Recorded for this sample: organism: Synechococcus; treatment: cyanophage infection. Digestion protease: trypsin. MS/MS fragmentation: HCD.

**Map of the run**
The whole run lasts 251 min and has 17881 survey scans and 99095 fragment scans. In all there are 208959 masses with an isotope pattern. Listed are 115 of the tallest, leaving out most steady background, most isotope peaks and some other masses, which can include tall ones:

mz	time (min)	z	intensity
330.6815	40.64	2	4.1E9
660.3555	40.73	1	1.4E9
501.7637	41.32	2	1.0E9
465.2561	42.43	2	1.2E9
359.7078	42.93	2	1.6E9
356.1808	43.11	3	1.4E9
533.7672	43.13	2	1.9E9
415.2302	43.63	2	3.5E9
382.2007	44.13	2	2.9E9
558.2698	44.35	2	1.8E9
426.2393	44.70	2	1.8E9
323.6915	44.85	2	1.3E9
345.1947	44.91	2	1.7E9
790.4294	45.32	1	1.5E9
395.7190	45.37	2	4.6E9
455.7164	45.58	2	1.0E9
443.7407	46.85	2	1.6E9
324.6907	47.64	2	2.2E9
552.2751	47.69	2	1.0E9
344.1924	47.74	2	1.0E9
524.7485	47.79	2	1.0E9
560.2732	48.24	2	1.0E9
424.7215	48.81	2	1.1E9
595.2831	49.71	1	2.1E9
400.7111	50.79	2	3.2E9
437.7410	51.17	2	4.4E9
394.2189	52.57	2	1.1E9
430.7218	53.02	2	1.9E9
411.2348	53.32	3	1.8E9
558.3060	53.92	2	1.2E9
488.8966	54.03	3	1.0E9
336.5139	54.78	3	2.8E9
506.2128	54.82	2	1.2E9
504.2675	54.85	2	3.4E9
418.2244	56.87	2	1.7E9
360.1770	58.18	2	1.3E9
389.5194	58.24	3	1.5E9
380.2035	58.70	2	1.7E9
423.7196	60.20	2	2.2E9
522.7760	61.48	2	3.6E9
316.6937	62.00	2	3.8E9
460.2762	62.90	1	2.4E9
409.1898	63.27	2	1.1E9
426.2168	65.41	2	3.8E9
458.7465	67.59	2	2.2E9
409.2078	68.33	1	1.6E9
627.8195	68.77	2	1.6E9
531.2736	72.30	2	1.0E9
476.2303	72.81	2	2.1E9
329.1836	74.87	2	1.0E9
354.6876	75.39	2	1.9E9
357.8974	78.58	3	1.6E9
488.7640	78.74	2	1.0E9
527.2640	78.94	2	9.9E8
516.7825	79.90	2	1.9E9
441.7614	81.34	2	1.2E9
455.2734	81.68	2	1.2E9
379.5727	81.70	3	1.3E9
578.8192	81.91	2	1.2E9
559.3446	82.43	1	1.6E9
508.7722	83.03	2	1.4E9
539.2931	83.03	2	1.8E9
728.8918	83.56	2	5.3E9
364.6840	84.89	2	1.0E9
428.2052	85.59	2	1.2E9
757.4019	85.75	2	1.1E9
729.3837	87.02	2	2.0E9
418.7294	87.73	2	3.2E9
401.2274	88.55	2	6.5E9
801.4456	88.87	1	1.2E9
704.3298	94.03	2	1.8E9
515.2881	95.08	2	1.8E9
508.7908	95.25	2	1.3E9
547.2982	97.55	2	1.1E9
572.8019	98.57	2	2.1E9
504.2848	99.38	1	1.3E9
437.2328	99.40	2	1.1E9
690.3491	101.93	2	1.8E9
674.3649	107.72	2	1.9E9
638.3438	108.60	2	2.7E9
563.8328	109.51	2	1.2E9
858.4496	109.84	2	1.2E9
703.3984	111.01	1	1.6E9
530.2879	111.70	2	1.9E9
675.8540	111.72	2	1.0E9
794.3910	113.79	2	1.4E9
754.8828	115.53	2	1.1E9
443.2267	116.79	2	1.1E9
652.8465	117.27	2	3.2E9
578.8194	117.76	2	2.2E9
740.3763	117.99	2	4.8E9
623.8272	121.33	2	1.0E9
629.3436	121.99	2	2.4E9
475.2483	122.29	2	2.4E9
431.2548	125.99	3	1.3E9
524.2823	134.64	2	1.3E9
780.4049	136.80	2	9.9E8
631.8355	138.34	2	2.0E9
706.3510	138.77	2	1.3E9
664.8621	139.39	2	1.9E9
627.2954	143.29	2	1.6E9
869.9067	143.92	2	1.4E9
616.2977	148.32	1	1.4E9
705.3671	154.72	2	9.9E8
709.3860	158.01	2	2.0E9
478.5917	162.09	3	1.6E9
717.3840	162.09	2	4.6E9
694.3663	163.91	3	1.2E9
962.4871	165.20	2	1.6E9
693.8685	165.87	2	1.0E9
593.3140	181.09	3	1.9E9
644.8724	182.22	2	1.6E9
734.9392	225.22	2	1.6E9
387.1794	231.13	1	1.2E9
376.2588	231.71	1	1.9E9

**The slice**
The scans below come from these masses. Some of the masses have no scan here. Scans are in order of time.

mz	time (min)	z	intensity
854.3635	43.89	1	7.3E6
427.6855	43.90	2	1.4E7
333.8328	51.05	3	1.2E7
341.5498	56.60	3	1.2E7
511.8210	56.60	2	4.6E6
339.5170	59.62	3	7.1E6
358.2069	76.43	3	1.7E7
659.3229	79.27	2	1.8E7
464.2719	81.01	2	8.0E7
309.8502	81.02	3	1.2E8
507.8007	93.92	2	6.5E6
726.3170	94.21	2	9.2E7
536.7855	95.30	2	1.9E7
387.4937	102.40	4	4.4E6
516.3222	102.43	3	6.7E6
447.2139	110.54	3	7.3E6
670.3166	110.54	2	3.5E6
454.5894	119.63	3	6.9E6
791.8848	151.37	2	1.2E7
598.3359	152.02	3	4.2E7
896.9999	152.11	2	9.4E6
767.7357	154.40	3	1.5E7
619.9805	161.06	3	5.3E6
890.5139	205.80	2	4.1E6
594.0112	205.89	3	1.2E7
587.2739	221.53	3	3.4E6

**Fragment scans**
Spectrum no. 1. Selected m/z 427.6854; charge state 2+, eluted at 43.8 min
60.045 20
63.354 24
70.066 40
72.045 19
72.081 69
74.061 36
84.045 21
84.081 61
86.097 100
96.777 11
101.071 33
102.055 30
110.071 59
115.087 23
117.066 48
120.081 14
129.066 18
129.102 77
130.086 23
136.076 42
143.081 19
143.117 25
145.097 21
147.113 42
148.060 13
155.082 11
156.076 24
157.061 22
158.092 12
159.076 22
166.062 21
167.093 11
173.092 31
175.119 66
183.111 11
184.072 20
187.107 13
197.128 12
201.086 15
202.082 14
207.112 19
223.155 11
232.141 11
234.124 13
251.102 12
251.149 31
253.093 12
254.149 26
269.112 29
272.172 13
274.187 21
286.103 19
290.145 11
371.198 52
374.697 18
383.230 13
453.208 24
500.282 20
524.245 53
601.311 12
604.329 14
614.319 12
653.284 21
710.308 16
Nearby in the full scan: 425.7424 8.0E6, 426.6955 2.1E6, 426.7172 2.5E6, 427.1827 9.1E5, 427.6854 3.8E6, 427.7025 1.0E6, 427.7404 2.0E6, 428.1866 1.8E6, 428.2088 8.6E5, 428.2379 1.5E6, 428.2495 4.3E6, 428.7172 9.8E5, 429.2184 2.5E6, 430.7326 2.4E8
Ion assignments:
175.119	y1 +R
290.145	y2 +D
453.208	y3 +Y
524.245	y4 +A
653.284	y5 +E
710.308	y6 +G
202.082	b2 +(cam)-SG
158.092	y1-NH3
184.072	b2-H2O
117.066	a1
60.045	immonium S
84.045	immonium E-H2O
102.055	immonium E
136.076	immonium Y
Rank 1: (cam)-SGEAYDR
Reliability: 0.85

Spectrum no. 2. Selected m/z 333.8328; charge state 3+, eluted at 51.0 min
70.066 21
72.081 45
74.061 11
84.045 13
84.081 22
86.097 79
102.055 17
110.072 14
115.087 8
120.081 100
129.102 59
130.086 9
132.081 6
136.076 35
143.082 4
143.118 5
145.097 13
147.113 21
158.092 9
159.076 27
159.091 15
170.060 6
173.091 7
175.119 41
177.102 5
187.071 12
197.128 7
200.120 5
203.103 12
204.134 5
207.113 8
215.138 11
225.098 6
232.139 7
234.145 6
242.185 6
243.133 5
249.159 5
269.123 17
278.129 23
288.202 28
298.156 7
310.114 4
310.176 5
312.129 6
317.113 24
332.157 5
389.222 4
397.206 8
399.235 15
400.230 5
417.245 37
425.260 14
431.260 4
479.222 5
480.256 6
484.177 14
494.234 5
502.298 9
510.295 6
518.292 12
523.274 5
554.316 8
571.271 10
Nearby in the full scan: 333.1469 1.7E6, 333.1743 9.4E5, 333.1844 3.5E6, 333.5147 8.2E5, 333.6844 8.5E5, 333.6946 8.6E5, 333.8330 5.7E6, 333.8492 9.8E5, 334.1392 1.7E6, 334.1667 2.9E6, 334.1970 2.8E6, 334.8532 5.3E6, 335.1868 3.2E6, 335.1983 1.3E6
Ion assignments:
175.119	y1 +R
288.202	y2 +L
417.245	y3 +E
312.129	b3 +SSH
484.177	b5 +N(deam)G
158.092	y1-NH3
399.235	y3-H2O
200.120	y3-H2O++
310.114	HN(deam)G internal
72.081	immonium V
84.045	immonium E-H2O
86.097	immonium L/I
102.055	immonium E
110.072	immonium H
Rank 1: SSHN(deam)GVELR
Reliability: 0.95

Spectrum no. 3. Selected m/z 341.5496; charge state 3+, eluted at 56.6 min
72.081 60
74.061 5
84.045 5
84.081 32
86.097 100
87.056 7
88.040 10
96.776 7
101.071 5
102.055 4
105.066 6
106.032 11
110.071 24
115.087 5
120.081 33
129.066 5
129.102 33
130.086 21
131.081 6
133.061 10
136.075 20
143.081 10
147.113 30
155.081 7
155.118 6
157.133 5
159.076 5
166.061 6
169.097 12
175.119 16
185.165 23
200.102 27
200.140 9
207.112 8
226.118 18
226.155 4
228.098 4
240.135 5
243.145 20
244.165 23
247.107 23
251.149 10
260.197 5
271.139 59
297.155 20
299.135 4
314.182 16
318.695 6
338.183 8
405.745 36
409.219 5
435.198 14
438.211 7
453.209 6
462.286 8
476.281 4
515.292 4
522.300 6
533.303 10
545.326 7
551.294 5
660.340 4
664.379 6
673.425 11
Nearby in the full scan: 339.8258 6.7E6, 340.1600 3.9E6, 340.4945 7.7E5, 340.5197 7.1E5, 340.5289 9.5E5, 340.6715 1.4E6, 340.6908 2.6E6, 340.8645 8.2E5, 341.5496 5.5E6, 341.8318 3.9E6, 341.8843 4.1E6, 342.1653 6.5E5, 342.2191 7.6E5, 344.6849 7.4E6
Ion assignments:
147.113	y1 +K
74.061	y1++
260.197	y2 +L
545.326	y5 +GDL
673.425	y6 +K
405.745	y7++ +H
462.286	y8++ +I
129.102	y1-H2O
130.086	y1-NH3
185.165	a2
438.211	HKGD internal
72.081	immonium V
84.081	immonium K-NH3
86.097	immonium L/I
88.040	immonium D
110.071	immonium H
Rank 1: VIHKGDLLK
Reliability: 0.99

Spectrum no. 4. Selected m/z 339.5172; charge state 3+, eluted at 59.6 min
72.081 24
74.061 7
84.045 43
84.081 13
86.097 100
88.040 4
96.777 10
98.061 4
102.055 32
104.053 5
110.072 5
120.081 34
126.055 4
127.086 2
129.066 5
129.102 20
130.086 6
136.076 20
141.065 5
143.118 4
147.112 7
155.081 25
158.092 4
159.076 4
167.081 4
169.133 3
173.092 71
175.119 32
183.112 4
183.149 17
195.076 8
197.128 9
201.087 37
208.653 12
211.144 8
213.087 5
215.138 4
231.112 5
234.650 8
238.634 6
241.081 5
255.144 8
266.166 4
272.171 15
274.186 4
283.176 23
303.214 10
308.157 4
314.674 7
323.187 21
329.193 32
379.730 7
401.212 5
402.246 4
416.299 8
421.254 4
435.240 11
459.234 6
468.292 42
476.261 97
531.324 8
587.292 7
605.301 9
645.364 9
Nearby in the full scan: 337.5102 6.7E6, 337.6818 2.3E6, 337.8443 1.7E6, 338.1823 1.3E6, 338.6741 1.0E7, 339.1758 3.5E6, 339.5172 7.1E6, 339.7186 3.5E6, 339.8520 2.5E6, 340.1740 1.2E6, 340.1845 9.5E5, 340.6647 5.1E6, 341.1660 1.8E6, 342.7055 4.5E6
Ion assignments:
175.119	y1 +R
303.214	y2 +K
416.299	y3 +L
208.653	y3++
531.324	y4 +D
266.166	y4++
645.364	y5 +N
323.187	y5++
379.730	y6++ +I
158.092	y1-NH3
314.674	y5-NH3++
241.081	b2-H2O
102.055	a1
84.045	immonium E-H2O
84.081	immonium K-NH3
86.097	immonium L/I
88.040	immonium D
Rank 1: EEINDLKR
Reliability: 0.99

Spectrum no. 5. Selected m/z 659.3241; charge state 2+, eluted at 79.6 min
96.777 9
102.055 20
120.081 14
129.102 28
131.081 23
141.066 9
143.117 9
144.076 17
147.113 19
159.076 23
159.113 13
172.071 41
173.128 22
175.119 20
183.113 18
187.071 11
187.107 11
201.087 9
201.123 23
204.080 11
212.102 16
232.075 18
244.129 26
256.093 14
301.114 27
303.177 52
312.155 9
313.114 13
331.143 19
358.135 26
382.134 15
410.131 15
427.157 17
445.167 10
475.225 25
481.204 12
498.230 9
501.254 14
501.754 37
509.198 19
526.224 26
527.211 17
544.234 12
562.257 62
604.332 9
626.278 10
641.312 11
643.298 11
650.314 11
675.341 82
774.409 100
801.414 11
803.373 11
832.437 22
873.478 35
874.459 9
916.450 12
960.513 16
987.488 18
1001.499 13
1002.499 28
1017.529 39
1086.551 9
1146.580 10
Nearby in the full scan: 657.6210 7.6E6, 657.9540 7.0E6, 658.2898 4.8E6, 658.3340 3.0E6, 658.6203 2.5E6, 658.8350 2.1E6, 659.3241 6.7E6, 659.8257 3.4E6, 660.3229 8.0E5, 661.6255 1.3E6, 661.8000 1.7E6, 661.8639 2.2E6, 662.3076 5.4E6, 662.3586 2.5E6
Ion assignments:
175.119	y1 +R
303.177	y2 +Q
475.225	y4 +GD
562.257	y5 +S
675.341	y6 +L
774.409	y7 +V
873.478	y8 +V
960.513	y9 +S
1017.529	y10 +G
1146.580	y11 +E
172.071	b2 +(cam)-GG
301.114	b3 +E
358.135	b4 +G
445.167	b5 +S
544.234	b6 +V
643.298	b7 +V
427.157	b5-H2O
526.224	b6-H2O
144.076	a2
650.314	prec-H2O++
159.076	GE-CO internal
159.113	SV-CO internal
173.128	LS-CO internal
183.113	LS-H2O internal
187.071	GE internal
187.107	SV internal
201.123	LS internal
244.129	GSV internal
102.055	immonium E
Rank 1: (cam)-GGEGSVVLSGDQR
Reliability: 0.70

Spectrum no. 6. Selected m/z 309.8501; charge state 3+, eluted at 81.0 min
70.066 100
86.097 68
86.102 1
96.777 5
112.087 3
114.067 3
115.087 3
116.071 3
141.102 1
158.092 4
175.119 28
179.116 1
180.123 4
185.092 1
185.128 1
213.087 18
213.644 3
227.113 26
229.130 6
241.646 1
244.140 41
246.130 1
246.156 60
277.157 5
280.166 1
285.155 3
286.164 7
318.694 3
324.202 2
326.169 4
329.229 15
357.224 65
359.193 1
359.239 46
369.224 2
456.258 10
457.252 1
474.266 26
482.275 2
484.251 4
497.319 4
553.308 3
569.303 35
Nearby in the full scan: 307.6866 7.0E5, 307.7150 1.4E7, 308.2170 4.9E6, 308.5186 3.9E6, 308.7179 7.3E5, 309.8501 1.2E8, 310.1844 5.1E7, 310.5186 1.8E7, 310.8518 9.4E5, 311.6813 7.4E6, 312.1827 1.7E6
Ion assignments:
175.119	y1 +R
246.156	y2 +A
359.239	y3 +L
180.123	y3++
474.266	y4 +D
286.164	y5++ +P
244.140	b2 +SR
357.224	b3 +L
179.116	b3++
569.303	b5 +PD
285.155	b5++
158.092	y1-NH3
229.130	y2-NH3
456.258	y4-H2O
553.308	y5-H2O
277.157	y5-H2O++
227.113	b2-NH3
329.229	a3
185.092	PD-CO internal
185.128	LA internal
213.087	PD internal
326.169	LPD internal
482.275	RLPD internal
70.066	immonium P
86.097	immonium L/I
112.087	immonium R-NH3
Rank 1: SRLPDLAR
Reliability: 0.99

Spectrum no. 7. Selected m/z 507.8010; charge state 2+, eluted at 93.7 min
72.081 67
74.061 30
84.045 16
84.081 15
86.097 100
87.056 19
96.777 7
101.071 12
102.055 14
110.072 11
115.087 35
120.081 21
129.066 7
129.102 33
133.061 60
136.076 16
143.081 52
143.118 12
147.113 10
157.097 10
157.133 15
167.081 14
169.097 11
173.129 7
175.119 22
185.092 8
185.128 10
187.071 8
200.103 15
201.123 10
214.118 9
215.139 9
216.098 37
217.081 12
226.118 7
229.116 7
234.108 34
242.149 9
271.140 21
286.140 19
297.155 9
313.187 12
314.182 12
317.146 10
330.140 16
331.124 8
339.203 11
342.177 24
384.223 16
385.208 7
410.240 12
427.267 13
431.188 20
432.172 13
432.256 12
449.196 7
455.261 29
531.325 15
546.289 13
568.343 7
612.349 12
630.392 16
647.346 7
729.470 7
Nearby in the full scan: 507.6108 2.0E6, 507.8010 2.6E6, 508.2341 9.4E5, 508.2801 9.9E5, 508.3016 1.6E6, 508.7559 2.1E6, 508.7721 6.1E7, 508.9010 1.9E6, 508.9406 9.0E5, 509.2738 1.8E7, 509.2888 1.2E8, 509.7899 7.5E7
Ion assignments:
175.119	y1 +R
432.256	y4 +GTV
531.325	y5 +V
630.392	y6 +V
157.097	b2 +VG
286.140	b3 +E
385.208	b4 +V
129.102	a2
72.081	immonium V
74.061	immonium T
84.045	immonium E-H2O
102.055	immonium E
Rank 1: VGEVVVGTVR
Reliability: 0.90

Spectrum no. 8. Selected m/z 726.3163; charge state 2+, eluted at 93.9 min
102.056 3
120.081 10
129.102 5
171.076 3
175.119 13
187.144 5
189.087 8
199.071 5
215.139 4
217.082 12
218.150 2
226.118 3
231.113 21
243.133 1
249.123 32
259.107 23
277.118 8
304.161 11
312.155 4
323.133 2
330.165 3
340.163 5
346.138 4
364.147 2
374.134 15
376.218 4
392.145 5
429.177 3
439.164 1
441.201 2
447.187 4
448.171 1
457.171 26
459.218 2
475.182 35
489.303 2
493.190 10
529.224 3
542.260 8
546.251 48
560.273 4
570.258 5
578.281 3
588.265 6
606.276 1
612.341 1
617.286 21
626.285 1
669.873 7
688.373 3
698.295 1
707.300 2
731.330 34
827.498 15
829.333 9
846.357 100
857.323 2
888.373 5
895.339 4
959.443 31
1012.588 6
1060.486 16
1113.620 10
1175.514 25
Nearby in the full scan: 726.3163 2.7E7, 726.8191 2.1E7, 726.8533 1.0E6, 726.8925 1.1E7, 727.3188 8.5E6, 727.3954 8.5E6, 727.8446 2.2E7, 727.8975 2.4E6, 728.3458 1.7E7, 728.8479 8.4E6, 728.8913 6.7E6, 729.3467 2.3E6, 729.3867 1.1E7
Ion assignments:
175.119	y1 +R
304.161	y2 +E
546.251	y4 +P(ox)E
617.286	y5 +A
731.330	y6 +N
846.357	y7 +D
959.443	y8 +I
1060.486	y9 +T
1175.514	y10 +D
588.265	y10++
277.118	b2 +EF
392.145	b3 +D
493.190	b4 +T
606.276	b5 +I
529.224	y4-NH3
829.333	y7-NH3
259.107	b2-H2O
374.134	b3-H2O
475.182	b4-H2O
888.373	b8-H2O
102.056	a1
249.123	a2
364.147	a3
578.281	a5
187.144	TI-CO internal
189.087	DT-CO internal
199.071	DT-H2O internal
215.139	TI internal
217.082	DT internal
312.155	DTI-H2O internal
330.165	DTI internal
120.081	immonium F
Rank 1: EFDTIDNAP(ox)EER
Reliability: 0.75

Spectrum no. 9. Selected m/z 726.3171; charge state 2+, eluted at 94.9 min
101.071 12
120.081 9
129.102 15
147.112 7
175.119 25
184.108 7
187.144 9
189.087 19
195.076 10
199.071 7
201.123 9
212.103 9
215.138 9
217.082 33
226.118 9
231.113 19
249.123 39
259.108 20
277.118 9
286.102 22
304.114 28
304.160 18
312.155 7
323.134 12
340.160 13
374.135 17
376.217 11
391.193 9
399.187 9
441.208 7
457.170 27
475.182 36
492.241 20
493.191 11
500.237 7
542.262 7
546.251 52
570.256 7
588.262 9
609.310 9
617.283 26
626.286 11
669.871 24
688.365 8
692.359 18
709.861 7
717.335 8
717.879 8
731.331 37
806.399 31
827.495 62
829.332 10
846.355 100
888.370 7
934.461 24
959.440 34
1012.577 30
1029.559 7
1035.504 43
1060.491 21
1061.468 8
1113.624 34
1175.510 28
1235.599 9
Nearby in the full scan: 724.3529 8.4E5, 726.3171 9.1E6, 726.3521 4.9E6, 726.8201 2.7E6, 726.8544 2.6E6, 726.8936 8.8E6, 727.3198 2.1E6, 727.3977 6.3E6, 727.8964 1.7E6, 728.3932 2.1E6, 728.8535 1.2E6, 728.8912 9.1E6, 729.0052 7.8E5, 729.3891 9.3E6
Ion assignments:
175.119	y1 +R
304.160	y2 +E
546.251	y4 +P(ox)E
617.283	y5 +A
731.331	y6 +N
846.355	y7 +D
959.440	y8 +I
1060.491	y9 +T
1175.510	y10 +D
588.262	y10++
277.118	b2 +EF
493.191	b4 +DT
829.332	y7-NH3
259.108	b2-H2O
374.135	b3-H2O
475.182	b4-H2O
888.370	b8-H2O
249.123	a2
187.144	TI-CO internal
189.087	DT-CO internal
199.071	DT-H2O internal
215.138	TI internal
217.082	DT internal
120.081	immonium F
Rank 1: EFDTIDNAP(ox)EER
Reliability: 0.75

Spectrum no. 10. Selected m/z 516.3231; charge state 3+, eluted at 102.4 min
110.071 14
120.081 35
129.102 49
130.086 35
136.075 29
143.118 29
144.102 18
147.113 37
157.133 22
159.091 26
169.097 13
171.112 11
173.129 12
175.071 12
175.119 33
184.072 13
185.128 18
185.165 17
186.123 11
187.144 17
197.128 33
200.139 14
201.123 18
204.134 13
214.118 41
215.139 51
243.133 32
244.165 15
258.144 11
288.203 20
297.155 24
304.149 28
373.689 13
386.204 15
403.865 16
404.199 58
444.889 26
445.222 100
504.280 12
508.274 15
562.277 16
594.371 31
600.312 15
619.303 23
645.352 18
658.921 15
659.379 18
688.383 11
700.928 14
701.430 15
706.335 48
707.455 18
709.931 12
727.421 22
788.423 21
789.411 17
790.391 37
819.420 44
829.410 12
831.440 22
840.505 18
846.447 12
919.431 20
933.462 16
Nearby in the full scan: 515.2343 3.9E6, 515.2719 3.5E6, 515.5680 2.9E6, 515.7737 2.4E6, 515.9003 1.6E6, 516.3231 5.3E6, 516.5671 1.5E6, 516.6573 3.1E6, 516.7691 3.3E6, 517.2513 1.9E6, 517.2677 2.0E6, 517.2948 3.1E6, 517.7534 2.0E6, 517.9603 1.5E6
Ion assignments:
147.113	y1 +K
204.134	y2 +G
727.421	y7
840.505	y8 +I
594.371	b6
707.455	b7 +I
700.928	b14++
129.102	y1-H2O
130.086	y1-NH3
186.123	y2-H2O
701.430	b14++ M+1
Rank 1: ARPVVAIIGRPNVGK
Reliability: 0.90

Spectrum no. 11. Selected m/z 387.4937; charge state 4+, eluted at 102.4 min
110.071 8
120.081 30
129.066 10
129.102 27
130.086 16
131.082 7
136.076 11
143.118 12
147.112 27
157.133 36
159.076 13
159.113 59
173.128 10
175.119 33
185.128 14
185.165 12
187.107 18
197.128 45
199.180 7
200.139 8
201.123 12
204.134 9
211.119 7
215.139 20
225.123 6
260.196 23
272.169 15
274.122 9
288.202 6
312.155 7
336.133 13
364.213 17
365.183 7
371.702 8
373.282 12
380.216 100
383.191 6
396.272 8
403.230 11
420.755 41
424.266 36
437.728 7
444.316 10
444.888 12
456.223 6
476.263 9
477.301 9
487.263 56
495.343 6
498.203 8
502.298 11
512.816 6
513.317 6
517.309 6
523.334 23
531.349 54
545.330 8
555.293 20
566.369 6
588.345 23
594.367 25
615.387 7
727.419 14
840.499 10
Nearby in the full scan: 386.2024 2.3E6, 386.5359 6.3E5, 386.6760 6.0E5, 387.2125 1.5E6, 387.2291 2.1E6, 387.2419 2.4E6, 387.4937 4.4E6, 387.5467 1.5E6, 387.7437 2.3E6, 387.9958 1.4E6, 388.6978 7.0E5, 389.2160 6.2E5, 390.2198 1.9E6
The same neutral mass as scan 10, in a different charge state and at about the same time. Recurring here: that scan's b6, y1, y2, y7 and y8.
Ion assignments:
147.112	y1 +K
204.134	y2 +G
727.419	y7
364.213	y7++
840.499	y8 +I
420.755	y8++
477.301	y9++ +I
512.816	y10++ +A
424.266	b4
523.334	b5 +V
594.367	b6 +A
129.102	y1-H2O
130.086	y1-NH3
187.107	y2-NH3
211.119	b2-NH3
396.272	a4
513.317	y10++ M+1
Rank 1: ARPVVAIIGRPNVGK
Reliability: 0.99

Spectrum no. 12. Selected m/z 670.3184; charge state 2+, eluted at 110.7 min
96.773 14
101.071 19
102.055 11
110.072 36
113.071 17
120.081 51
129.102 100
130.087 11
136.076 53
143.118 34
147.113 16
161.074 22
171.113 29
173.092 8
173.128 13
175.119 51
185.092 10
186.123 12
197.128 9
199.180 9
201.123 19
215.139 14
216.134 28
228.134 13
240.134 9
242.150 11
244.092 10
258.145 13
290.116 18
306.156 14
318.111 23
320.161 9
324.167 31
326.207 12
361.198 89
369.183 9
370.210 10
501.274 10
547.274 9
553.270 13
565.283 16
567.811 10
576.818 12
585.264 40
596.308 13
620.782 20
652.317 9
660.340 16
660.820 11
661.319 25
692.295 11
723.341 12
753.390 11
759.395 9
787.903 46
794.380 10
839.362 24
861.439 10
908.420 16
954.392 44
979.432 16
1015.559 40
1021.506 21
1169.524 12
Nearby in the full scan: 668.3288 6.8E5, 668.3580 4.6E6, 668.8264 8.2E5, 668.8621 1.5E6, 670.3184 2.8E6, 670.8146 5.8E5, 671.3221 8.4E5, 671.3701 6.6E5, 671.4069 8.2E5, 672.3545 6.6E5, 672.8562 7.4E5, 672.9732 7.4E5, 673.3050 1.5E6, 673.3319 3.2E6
Ion assignments:
175.119	y1 +R
361.198	y2 +W
692.295	y5 +TDD
839.362	y6 +F
954.392	y7 +D
1169.524	y9 +SK
585.264	y9++
620.782	y10++ +A
171.113	b2 +VA
258.145	b3 +S
501.274	b5 +KD
979.432	b9
240.134	b3-H2O
143.118	a2
661.319	prec-H2O++
120.081	immonium F
Rank 1: VASKDFTDDWR
Reliability: 0.99

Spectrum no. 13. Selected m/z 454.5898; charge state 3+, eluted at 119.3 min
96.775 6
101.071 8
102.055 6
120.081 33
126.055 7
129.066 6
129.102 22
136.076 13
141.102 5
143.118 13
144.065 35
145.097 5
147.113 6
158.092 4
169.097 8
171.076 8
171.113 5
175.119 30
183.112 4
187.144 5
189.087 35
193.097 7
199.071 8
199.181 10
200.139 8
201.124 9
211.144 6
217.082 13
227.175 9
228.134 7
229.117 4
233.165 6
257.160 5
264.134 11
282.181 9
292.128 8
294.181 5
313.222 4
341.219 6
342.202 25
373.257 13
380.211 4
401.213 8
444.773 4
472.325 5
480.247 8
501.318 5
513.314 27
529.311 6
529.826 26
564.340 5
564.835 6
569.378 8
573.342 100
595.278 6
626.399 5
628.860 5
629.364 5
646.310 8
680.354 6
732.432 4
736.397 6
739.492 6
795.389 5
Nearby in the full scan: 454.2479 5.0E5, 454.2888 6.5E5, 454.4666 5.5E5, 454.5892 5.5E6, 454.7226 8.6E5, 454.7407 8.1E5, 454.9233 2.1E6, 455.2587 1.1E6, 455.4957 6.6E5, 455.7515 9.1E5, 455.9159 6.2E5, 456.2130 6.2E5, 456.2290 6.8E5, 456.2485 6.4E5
Ion assignments:
175.119	y1 +R
373.257	y3 +VV
472.325	y4 +V
569.378	y5 +P
732.432	y6 +Y
444.773	y7++ +R
501.318	y8++ +I
529.826	y9++ +G
573.342	y10++ +S
217.082	b2 +DT
158.092	y1-NH3
257.160	y2-NH3
564.340	y10-H2O++
564.835	y10-NH3++
199.071	b2-H2O
189.087	a2
143.118	GI-CO internal
171.113	GI internal
136.076	immonium Y
Rank 1: DTSGIRYPVVVR
Reliability: 0.99

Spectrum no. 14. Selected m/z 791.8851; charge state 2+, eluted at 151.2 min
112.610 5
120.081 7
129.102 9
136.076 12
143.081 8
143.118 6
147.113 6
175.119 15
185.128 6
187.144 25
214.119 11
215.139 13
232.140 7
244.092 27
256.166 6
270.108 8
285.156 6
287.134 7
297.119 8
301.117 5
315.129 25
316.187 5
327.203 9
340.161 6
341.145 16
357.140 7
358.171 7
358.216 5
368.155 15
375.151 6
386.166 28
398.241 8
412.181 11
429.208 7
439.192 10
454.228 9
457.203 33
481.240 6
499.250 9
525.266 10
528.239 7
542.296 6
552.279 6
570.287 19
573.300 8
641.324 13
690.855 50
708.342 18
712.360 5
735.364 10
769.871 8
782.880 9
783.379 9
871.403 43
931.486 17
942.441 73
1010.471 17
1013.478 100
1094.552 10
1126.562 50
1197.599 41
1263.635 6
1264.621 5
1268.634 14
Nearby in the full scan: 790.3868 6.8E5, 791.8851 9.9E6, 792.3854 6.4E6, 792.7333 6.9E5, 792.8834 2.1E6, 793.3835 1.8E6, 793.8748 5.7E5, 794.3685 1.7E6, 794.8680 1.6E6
Ion assignments:
175.119	y1 +R
232.140	y2 +G
708.342	y6
871.403	y7 +Y
942.441	y8 +A
1013.478	y9 +A
1126.562	y10 +L
1197.599	y11 +A
1268.634	y12 +A
244.092	b3 +AGD
315.129	b4 +A
386.166	b5 +A
457.203	b6 +A
570.287	b7 +L
641.324	b8 +A
712.360	b9 +A
297.119	b4-H2O
368.155	b5-H2O
439.192	b6-H2O
552.279	b7-H2O
287.134	a4
358.171	a5
429.208	a6
542.296	a7
782.880	prec-H2O++
143.081	AA internal
185.128	AL internal
214.119	AAA internal
256.166	AAL internal
327.203	AAAL internal
120.081	immonium F
136.076	immonium Y
783.379	prec-H2O++ M+1
Rank 1: AGDAAALAAYNNTFGR
Reliability: 0.99

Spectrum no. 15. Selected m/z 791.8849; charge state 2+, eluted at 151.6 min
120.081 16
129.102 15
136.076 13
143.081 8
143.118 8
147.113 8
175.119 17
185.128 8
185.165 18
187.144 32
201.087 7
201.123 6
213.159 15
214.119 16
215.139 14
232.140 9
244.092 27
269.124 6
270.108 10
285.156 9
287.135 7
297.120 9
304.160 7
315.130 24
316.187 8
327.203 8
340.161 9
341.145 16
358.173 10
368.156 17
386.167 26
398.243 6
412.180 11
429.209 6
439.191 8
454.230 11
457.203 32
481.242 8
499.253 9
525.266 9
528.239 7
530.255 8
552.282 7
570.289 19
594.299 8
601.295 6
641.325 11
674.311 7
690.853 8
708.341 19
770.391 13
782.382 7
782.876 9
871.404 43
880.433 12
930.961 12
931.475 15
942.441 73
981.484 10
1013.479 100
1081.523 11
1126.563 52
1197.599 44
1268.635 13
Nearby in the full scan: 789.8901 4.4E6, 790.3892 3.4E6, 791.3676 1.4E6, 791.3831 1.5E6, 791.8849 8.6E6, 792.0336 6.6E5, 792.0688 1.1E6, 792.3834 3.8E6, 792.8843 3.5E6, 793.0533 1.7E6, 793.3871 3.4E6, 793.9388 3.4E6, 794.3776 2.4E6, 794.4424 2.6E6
Same precursor as scan 14 and at about the same time. The peaks in common include that scan's y2, y6, y7, y8, y9, y10, y11 and y12.
Ion assignments:
175.119	y1 +R
232.140	y2 +G
594.299	y5 +NTF
708.341	y6 +N
871.404	y7 +Y
942.441	y8 +A
1013.479	y9 +A
1126.563	y10 +L
1197.599	y11 +A
1268.635	y12 +A
244.092	b3 +AGD
315.130	b4 +A
386.167	b5 +A
457.203	b6 +A
570.289	b7 +L
641.325	b8 +A
297.120	b4-H2O
368.156	b5-H2O
439.191	b6-H2O
552.282	b7-H2O
287.135	a4
358.173	a5
429.209	a6
782.876	prec-H2O++
143.081	AA internal
185.128	AL internal
214.119	AAA internal
327.203	AAAL internal
120.081	immonium F
136.076	immonium Y
Rank 1: AGDAAALAAYNNTFGR
Reliability: 0.99

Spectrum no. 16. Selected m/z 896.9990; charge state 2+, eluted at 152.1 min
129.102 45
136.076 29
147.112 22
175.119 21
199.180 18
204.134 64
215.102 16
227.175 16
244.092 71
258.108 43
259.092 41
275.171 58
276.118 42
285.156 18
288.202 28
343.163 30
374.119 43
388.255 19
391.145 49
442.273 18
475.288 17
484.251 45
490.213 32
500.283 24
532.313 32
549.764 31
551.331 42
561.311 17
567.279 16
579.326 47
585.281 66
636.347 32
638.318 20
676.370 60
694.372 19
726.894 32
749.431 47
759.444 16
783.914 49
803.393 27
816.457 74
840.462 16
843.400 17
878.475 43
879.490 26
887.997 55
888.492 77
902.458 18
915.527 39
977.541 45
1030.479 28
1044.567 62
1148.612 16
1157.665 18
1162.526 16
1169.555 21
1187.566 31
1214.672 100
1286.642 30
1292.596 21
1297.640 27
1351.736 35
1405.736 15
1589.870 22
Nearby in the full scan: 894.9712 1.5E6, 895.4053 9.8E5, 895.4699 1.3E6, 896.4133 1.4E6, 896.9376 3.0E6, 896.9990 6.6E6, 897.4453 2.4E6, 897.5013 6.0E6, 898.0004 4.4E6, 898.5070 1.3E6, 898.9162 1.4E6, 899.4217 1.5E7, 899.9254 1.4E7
Ion assignments:
147.112	y1 +K
204.134	y2 +G
275.171	y3 +A
388.255	y4 +L
475.288	y5 +S
532.313	y6 +G
759.444	y9 +GGL
816.457	y10 +G
915.527	y11 +V
1044.567	y12 +E
1157.665	y13 +I
1214.672	y14 +G
1351.736	y15 +H
676.370	y15++
726.894	y16++ +T
783.914	y17++ +N
840.462	y18++ +L
227.175	b2 +LL
579.326	b5 +NTH
636.347	b6 +G
749.431	b7 +I
878.475	b8 +E
977.541	b9 +V
1148.612	b12 +GGG
1405.736	b15 +LGS
1589.870	b17 +LA
129.102	y1-H2O
561.311	b5-H2O
694.372	b15-H2O++
199.180	a2
551.331	a5
887.997	prec-H2O++
888.492	prec-NH3++
285.156	GGGL internal
343.163	EVGG internal
Rank 1: LLNTHGIEVGGGLGSLAGK
Reliability: 0.99

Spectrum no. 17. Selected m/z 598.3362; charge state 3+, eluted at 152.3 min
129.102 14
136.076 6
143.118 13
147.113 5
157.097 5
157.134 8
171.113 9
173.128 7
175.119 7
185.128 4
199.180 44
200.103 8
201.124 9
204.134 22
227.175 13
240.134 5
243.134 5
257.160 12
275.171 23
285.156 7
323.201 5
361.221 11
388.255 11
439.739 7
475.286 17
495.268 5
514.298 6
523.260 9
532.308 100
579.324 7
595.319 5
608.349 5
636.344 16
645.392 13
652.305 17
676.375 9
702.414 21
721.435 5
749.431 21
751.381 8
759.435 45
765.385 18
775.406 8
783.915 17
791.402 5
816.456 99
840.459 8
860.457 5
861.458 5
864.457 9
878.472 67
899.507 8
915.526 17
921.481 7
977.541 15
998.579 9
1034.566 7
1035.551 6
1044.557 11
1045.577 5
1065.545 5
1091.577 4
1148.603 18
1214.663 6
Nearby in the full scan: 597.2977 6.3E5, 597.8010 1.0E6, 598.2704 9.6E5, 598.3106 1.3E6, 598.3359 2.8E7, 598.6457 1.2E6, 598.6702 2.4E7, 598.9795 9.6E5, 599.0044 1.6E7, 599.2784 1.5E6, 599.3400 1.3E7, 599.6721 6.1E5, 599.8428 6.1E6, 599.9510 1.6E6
Same neutral mass as scan 16, at another charge and at about the same time. The peaks in common include scan 16's y6, y9, y10, y11, y14, y15++, y17++ and y18++.
Ion assignments:
147.113	y1 +K
204.134	y2 +G
275.171	y3 +A
388.255	y4 +L
475.286	y5 +S
532.308	y6 +G
645.392	y7 +L
323.201	y7++
702.414	y8 +G
759.435	y9 +G
816.456	y10 +G
915.526	y11 +V
1214.663	y14 +GIE
676.375	y15++ +H
783.915	y17++ +NT
840.459	y18++ +L
227.175	b2 +LL
579.324	b5 +NTH
636.344	b6 +G
749.431	b7 +I
878.472	b8 +E
439.739	b8++
977.541	b9 +V
1034.566	b10 +G
1091.577	b11 +G
1148.603	b12 +G
129.102	y1-H2O
257.160	y3-H2O
514.298	y6-H2O
775.406	y17-NH3++
860.457	b8-H2O
199.180	a2
608.349	a6
721.435	a7
143.118	GI-CO internal
157.097	VG internal
157.134	LA-CO internal
171.113	GI internal
173.128	SL-CO internal
185.128	LA internal
201.124	SL internal
243.134	IE internal
285.156	GGGL internal
Rank 1: LLNTHGIEVGGGLGSLAGK
Reliability: 0.99

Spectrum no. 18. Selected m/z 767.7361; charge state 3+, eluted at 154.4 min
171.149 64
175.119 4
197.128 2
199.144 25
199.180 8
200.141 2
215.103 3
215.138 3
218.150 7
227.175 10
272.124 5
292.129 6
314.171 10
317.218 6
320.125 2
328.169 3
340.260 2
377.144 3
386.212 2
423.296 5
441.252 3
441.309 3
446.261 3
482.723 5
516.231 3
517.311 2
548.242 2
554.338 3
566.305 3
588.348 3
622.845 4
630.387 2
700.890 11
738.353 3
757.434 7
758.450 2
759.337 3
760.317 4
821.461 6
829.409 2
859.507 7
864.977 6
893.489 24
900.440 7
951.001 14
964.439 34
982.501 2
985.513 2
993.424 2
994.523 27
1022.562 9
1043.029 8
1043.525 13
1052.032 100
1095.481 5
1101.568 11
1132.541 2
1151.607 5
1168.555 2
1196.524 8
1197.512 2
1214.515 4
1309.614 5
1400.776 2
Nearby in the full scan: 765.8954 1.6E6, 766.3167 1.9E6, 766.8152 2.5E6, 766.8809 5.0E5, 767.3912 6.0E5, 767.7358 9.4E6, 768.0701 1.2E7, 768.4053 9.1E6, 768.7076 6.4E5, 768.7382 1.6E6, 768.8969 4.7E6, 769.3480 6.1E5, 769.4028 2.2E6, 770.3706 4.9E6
Ion assignments:
218.150	y2 +AK
317.218	y3 +V
446.261	y4 +E
630.387	y6 +AL
566.305	y10++
622.845	y11++ +I
1400.776	y13 +GV
700.890	y13++
757.434	y14++ +L
821.461	y15++ +Q
864.977	y16++ +S
893.489	y17++ +G
951.001	y18++ +D
994.523	y19++ +S
1052.032	y20++ +D
1101.568	y21++ +V
199.144	b2 +VV
314.171	b3 +D
516.231	b5 +SD
200.141	y2-H2O
985.513	y19-H2O++
1043.029	y20-H2O++
1043.525	y20-NH3++
171.149	a2
215.103	VD internal
Rank 1: VVDSDGSQLGVISREEALEVAK
Reliability: 0.99

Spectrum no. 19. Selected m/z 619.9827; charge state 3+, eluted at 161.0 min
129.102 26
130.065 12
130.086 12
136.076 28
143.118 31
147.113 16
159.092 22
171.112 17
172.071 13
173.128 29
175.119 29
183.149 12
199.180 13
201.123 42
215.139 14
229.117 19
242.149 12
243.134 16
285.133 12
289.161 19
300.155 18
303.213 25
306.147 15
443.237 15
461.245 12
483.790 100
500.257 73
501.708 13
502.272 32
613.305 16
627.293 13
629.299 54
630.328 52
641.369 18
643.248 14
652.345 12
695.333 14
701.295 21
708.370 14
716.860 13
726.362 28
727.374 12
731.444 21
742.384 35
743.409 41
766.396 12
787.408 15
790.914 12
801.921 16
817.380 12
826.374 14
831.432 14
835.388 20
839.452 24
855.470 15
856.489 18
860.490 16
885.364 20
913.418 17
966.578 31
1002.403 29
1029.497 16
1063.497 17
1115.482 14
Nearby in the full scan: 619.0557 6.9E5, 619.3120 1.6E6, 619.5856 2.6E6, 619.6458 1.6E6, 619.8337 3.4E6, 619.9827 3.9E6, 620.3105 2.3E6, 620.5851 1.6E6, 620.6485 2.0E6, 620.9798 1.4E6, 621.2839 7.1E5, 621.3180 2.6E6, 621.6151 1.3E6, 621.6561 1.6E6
Ion assignments:
175.119	y1 +R
289.161	y3 +GG
461.245	y5 +AT
831.432	y9
913.418	b8
443.237	y5-H2O
695.333	b6-H2O
Rank 1: RC(cam)LPDAEAIDAALATGGR with an M+1 precursor
Reliability: 0.50

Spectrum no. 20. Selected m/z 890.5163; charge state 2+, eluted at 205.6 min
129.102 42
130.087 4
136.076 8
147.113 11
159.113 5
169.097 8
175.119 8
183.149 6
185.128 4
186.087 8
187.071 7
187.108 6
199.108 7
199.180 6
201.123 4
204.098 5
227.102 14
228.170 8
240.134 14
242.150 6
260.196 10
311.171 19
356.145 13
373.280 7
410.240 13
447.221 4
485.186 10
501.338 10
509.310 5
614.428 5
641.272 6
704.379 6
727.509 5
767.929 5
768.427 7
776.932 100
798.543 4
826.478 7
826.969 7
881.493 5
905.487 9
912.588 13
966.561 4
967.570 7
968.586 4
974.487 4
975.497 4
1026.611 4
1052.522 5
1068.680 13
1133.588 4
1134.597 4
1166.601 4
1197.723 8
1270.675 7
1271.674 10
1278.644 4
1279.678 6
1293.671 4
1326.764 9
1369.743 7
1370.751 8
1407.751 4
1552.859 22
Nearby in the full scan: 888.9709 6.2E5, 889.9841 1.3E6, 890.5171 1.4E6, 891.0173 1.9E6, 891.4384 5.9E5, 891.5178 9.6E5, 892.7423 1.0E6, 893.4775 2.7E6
Ion assignments:
147.113	y1 +K
260.196	y2 +I
373.280	y3 +L
501.338	y4 +Q
614.428	y5 +I
727.509	y6 +L
798.543	y7 +A
912.588	y8 +N
1068.680	y10 +GV
1197.723	y11 +E
1326.764	y12 +E
1552.859	y14 +PE
776.932	y14++
826.478	y15++ +V
228.170	b2 +KV
1166.601	b11
1279.678	b12 +I
1407.751	b13 +Q
704.379	b13++
129.102	y1-H2O
130.087	y1-NH3
767.929	y14-H2O++
768.427	y14-NH3++
185.128	AL internal
186.087	NA internal
187.071	EG internal
199.108	PE-CO internal
227.102	PE internal
242.150	IQ internal
356.145	PEE internal
485.186	PEEE internal
Rank 1: KVPEEEGVNALIQLIK
Reliability: 0.99

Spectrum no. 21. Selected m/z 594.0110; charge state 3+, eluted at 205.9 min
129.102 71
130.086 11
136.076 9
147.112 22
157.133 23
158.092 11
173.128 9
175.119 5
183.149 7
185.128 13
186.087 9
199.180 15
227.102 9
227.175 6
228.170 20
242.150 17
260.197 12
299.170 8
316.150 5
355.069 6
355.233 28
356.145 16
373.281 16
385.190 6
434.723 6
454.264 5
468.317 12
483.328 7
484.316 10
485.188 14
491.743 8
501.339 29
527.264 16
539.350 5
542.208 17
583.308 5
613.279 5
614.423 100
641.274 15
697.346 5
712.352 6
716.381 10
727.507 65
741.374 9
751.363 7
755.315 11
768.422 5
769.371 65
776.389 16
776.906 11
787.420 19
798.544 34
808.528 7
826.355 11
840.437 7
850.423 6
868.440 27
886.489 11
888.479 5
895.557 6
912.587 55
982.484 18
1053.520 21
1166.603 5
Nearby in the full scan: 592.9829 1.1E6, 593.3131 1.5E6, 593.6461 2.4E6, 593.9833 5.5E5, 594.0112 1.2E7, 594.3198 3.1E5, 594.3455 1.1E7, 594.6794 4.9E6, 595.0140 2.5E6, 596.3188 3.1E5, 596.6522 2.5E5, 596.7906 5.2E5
The same neutral mass as scan 20, at another charge and at about the same time. Shared peaks include that scan's y1, y2, y3, y4, y5, y6, y7 and y8.
Ion assignments:
147.112	y1 +K
260.197	y2 +I
373.281	y3 +L
501.339	y4 +Q
614.423	y5 +I
727.507	y6 +L
798.544	y7 +A
912.587	y8 +N
228.170	b2 +KV
454.264	b4 +PE
583.308	b5 +E
712.352	b6 +E
769.371	b7 +G
385.190	b7++
868.440	b8 +V
434.723	b8++
982.484	b9 +N
491.743	b9++
1053.520	b10 +A
527.264	b10++
1166.603	b11 +L
129.102	y1-H2O
130.086	y1-NH3
483.328	y4-H2O
484.316	y4-NH3
895.557	y8-NH3
768.422	y14-NH3++
751.363	b7-H2O
850.423	b8-H2O
741.374	a7
157.133	AL-CO internal
158.092	NA-CO internal
185.128	AL internal
186.087	NA internal
199.180	LI-CO internal
227.102	PE internal
227.175	LI internal
242.150	IQ internal
299.170	NAL internal
355.233	LIQ internal
356.145	PEE internal
468.317	LIQL internal
485.188	PEEE internal
542.208	PEEEG internal
641.274	PEEEGV internal
Rank 1: KVPEEEGVNALIQLIK
Reliability: 0.99

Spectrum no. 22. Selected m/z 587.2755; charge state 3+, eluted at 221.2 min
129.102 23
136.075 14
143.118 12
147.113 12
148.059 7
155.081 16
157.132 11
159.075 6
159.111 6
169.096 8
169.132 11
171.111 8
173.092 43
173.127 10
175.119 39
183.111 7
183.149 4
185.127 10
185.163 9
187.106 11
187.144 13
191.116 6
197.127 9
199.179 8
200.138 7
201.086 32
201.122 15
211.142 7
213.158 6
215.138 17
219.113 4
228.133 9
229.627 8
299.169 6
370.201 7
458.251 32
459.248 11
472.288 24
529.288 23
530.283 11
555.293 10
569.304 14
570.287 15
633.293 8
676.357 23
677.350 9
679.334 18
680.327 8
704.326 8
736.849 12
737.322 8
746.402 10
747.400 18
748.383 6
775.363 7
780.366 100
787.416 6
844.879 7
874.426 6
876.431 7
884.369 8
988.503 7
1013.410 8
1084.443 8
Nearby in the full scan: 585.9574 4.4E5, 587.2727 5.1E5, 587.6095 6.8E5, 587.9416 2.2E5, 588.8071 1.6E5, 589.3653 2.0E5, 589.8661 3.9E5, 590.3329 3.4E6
Ion assignments:
175.119	y1 +R
458.251	y3 +PW
229.627	y3++
529.288	y4 +A
676.357	y5 +F
747.400	y6 +A
876.431	y7 +E
736.849	y12++
780.366	y13++ +S
844.879	y14++ +E
201.086	b2 +AE
737.322	b7
884.369	b8 +F
1013.410	b9 +E
1084.443	b10 +A
173.092	a2
169.096	AP internal
191.116	AF-CO internal
219.113	AF internal
Rank 1: AESDAQIFEAFAPWR with a sodium ion in place of a proton (+21.982 Da) (unlocalised)
Reliability: 0.90

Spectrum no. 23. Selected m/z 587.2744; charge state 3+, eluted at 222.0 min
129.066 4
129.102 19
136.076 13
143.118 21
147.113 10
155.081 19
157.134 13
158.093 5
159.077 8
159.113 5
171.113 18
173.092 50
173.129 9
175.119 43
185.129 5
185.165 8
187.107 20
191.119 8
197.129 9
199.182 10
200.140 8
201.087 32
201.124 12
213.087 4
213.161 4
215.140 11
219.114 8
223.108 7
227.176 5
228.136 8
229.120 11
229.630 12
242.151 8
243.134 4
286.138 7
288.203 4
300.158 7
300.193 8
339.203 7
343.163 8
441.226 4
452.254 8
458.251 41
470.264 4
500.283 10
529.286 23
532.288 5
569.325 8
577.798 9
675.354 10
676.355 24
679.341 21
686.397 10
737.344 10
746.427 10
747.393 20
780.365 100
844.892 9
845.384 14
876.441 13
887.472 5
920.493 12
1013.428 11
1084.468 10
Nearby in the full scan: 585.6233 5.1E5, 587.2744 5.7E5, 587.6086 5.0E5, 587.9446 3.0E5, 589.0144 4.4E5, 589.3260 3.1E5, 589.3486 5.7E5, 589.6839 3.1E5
Same precursor as scan 22. Recurring here: scan 22's y3, y3++, y4, y5, y6, y7, y13++ and y14++.
Ion assignments:
175.119	y1 +R
458.251	y3 +PW
229.630	y3++
529.286	y4 +A
676.355	y5 +F
747.393	y6 +A
876.441	y7 +E
780.365	y13++
844.892	y14++ +E
201.087	b2 +AE
1013.428	b9
1084.468	b10 +A
158.093	y1-NH3
441.226	y3-NH3
173.092	a2
191.119	AF-CO internal
219.114	AF internal
242.151	QI internal
Rank 1: AESDAQIFEAFAPWR + a sodium ion in place of a proton (+21.982 Da) (site open)
Reliability: 0.90

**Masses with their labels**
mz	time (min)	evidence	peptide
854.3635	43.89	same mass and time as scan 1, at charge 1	(cam)-SGEAYDR
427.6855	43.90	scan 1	(cam)-SGEAYDR
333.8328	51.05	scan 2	SSHN(deam)GVELR
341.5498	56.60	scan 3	VIHKGDLLK
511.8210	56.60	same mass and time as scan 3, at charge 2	VIHKGDLLK
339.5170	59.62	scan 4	EEINDLKR
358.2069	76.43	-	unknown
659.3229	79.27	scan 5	(cam)-GGEGSVVLSGDQR (uncertain)
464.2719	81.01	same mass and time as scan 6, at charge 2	SRLPDLAR
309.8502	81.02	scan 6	SRLPDLAR
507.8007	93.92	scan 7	VGEVVVGTVR
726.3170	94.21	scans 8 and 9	EFDTIDNAP(ox)EER (uncertain)
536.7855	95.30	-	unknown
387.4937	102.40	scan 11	ARPVVAIIGRPNVGK
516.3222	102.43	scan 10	ARPVVAIIGRPNVGK
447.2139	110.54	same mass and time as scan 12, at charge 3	VASKDFTDDWR
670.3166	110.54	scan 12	VASKDFTDDWR
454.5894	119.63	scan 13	DTSGIRYPVVVR
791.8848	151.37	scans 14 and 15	AGDAAALAAYNNTFGR
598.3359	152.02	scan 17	LLNTHGIEVGGGLGSLAGK
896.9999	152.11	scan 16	LLNTHGIEVGGGLGSLAGK
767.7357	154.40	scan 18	VVDSDGSQLGVISREEALEVAK
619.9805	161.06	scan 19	RC(cam)LPDAEAIDAALATGGR with an M+1 precursor (only a guess)
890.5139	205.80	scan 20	KVPEEEGVNALIQLIK
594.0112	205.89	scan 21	KVPEEEGVNALIQLIK
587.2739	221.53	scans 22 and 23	AESDAQIFEAFAPWR with a sodium ion in place of a proton (+21.982 Da); the site is not settled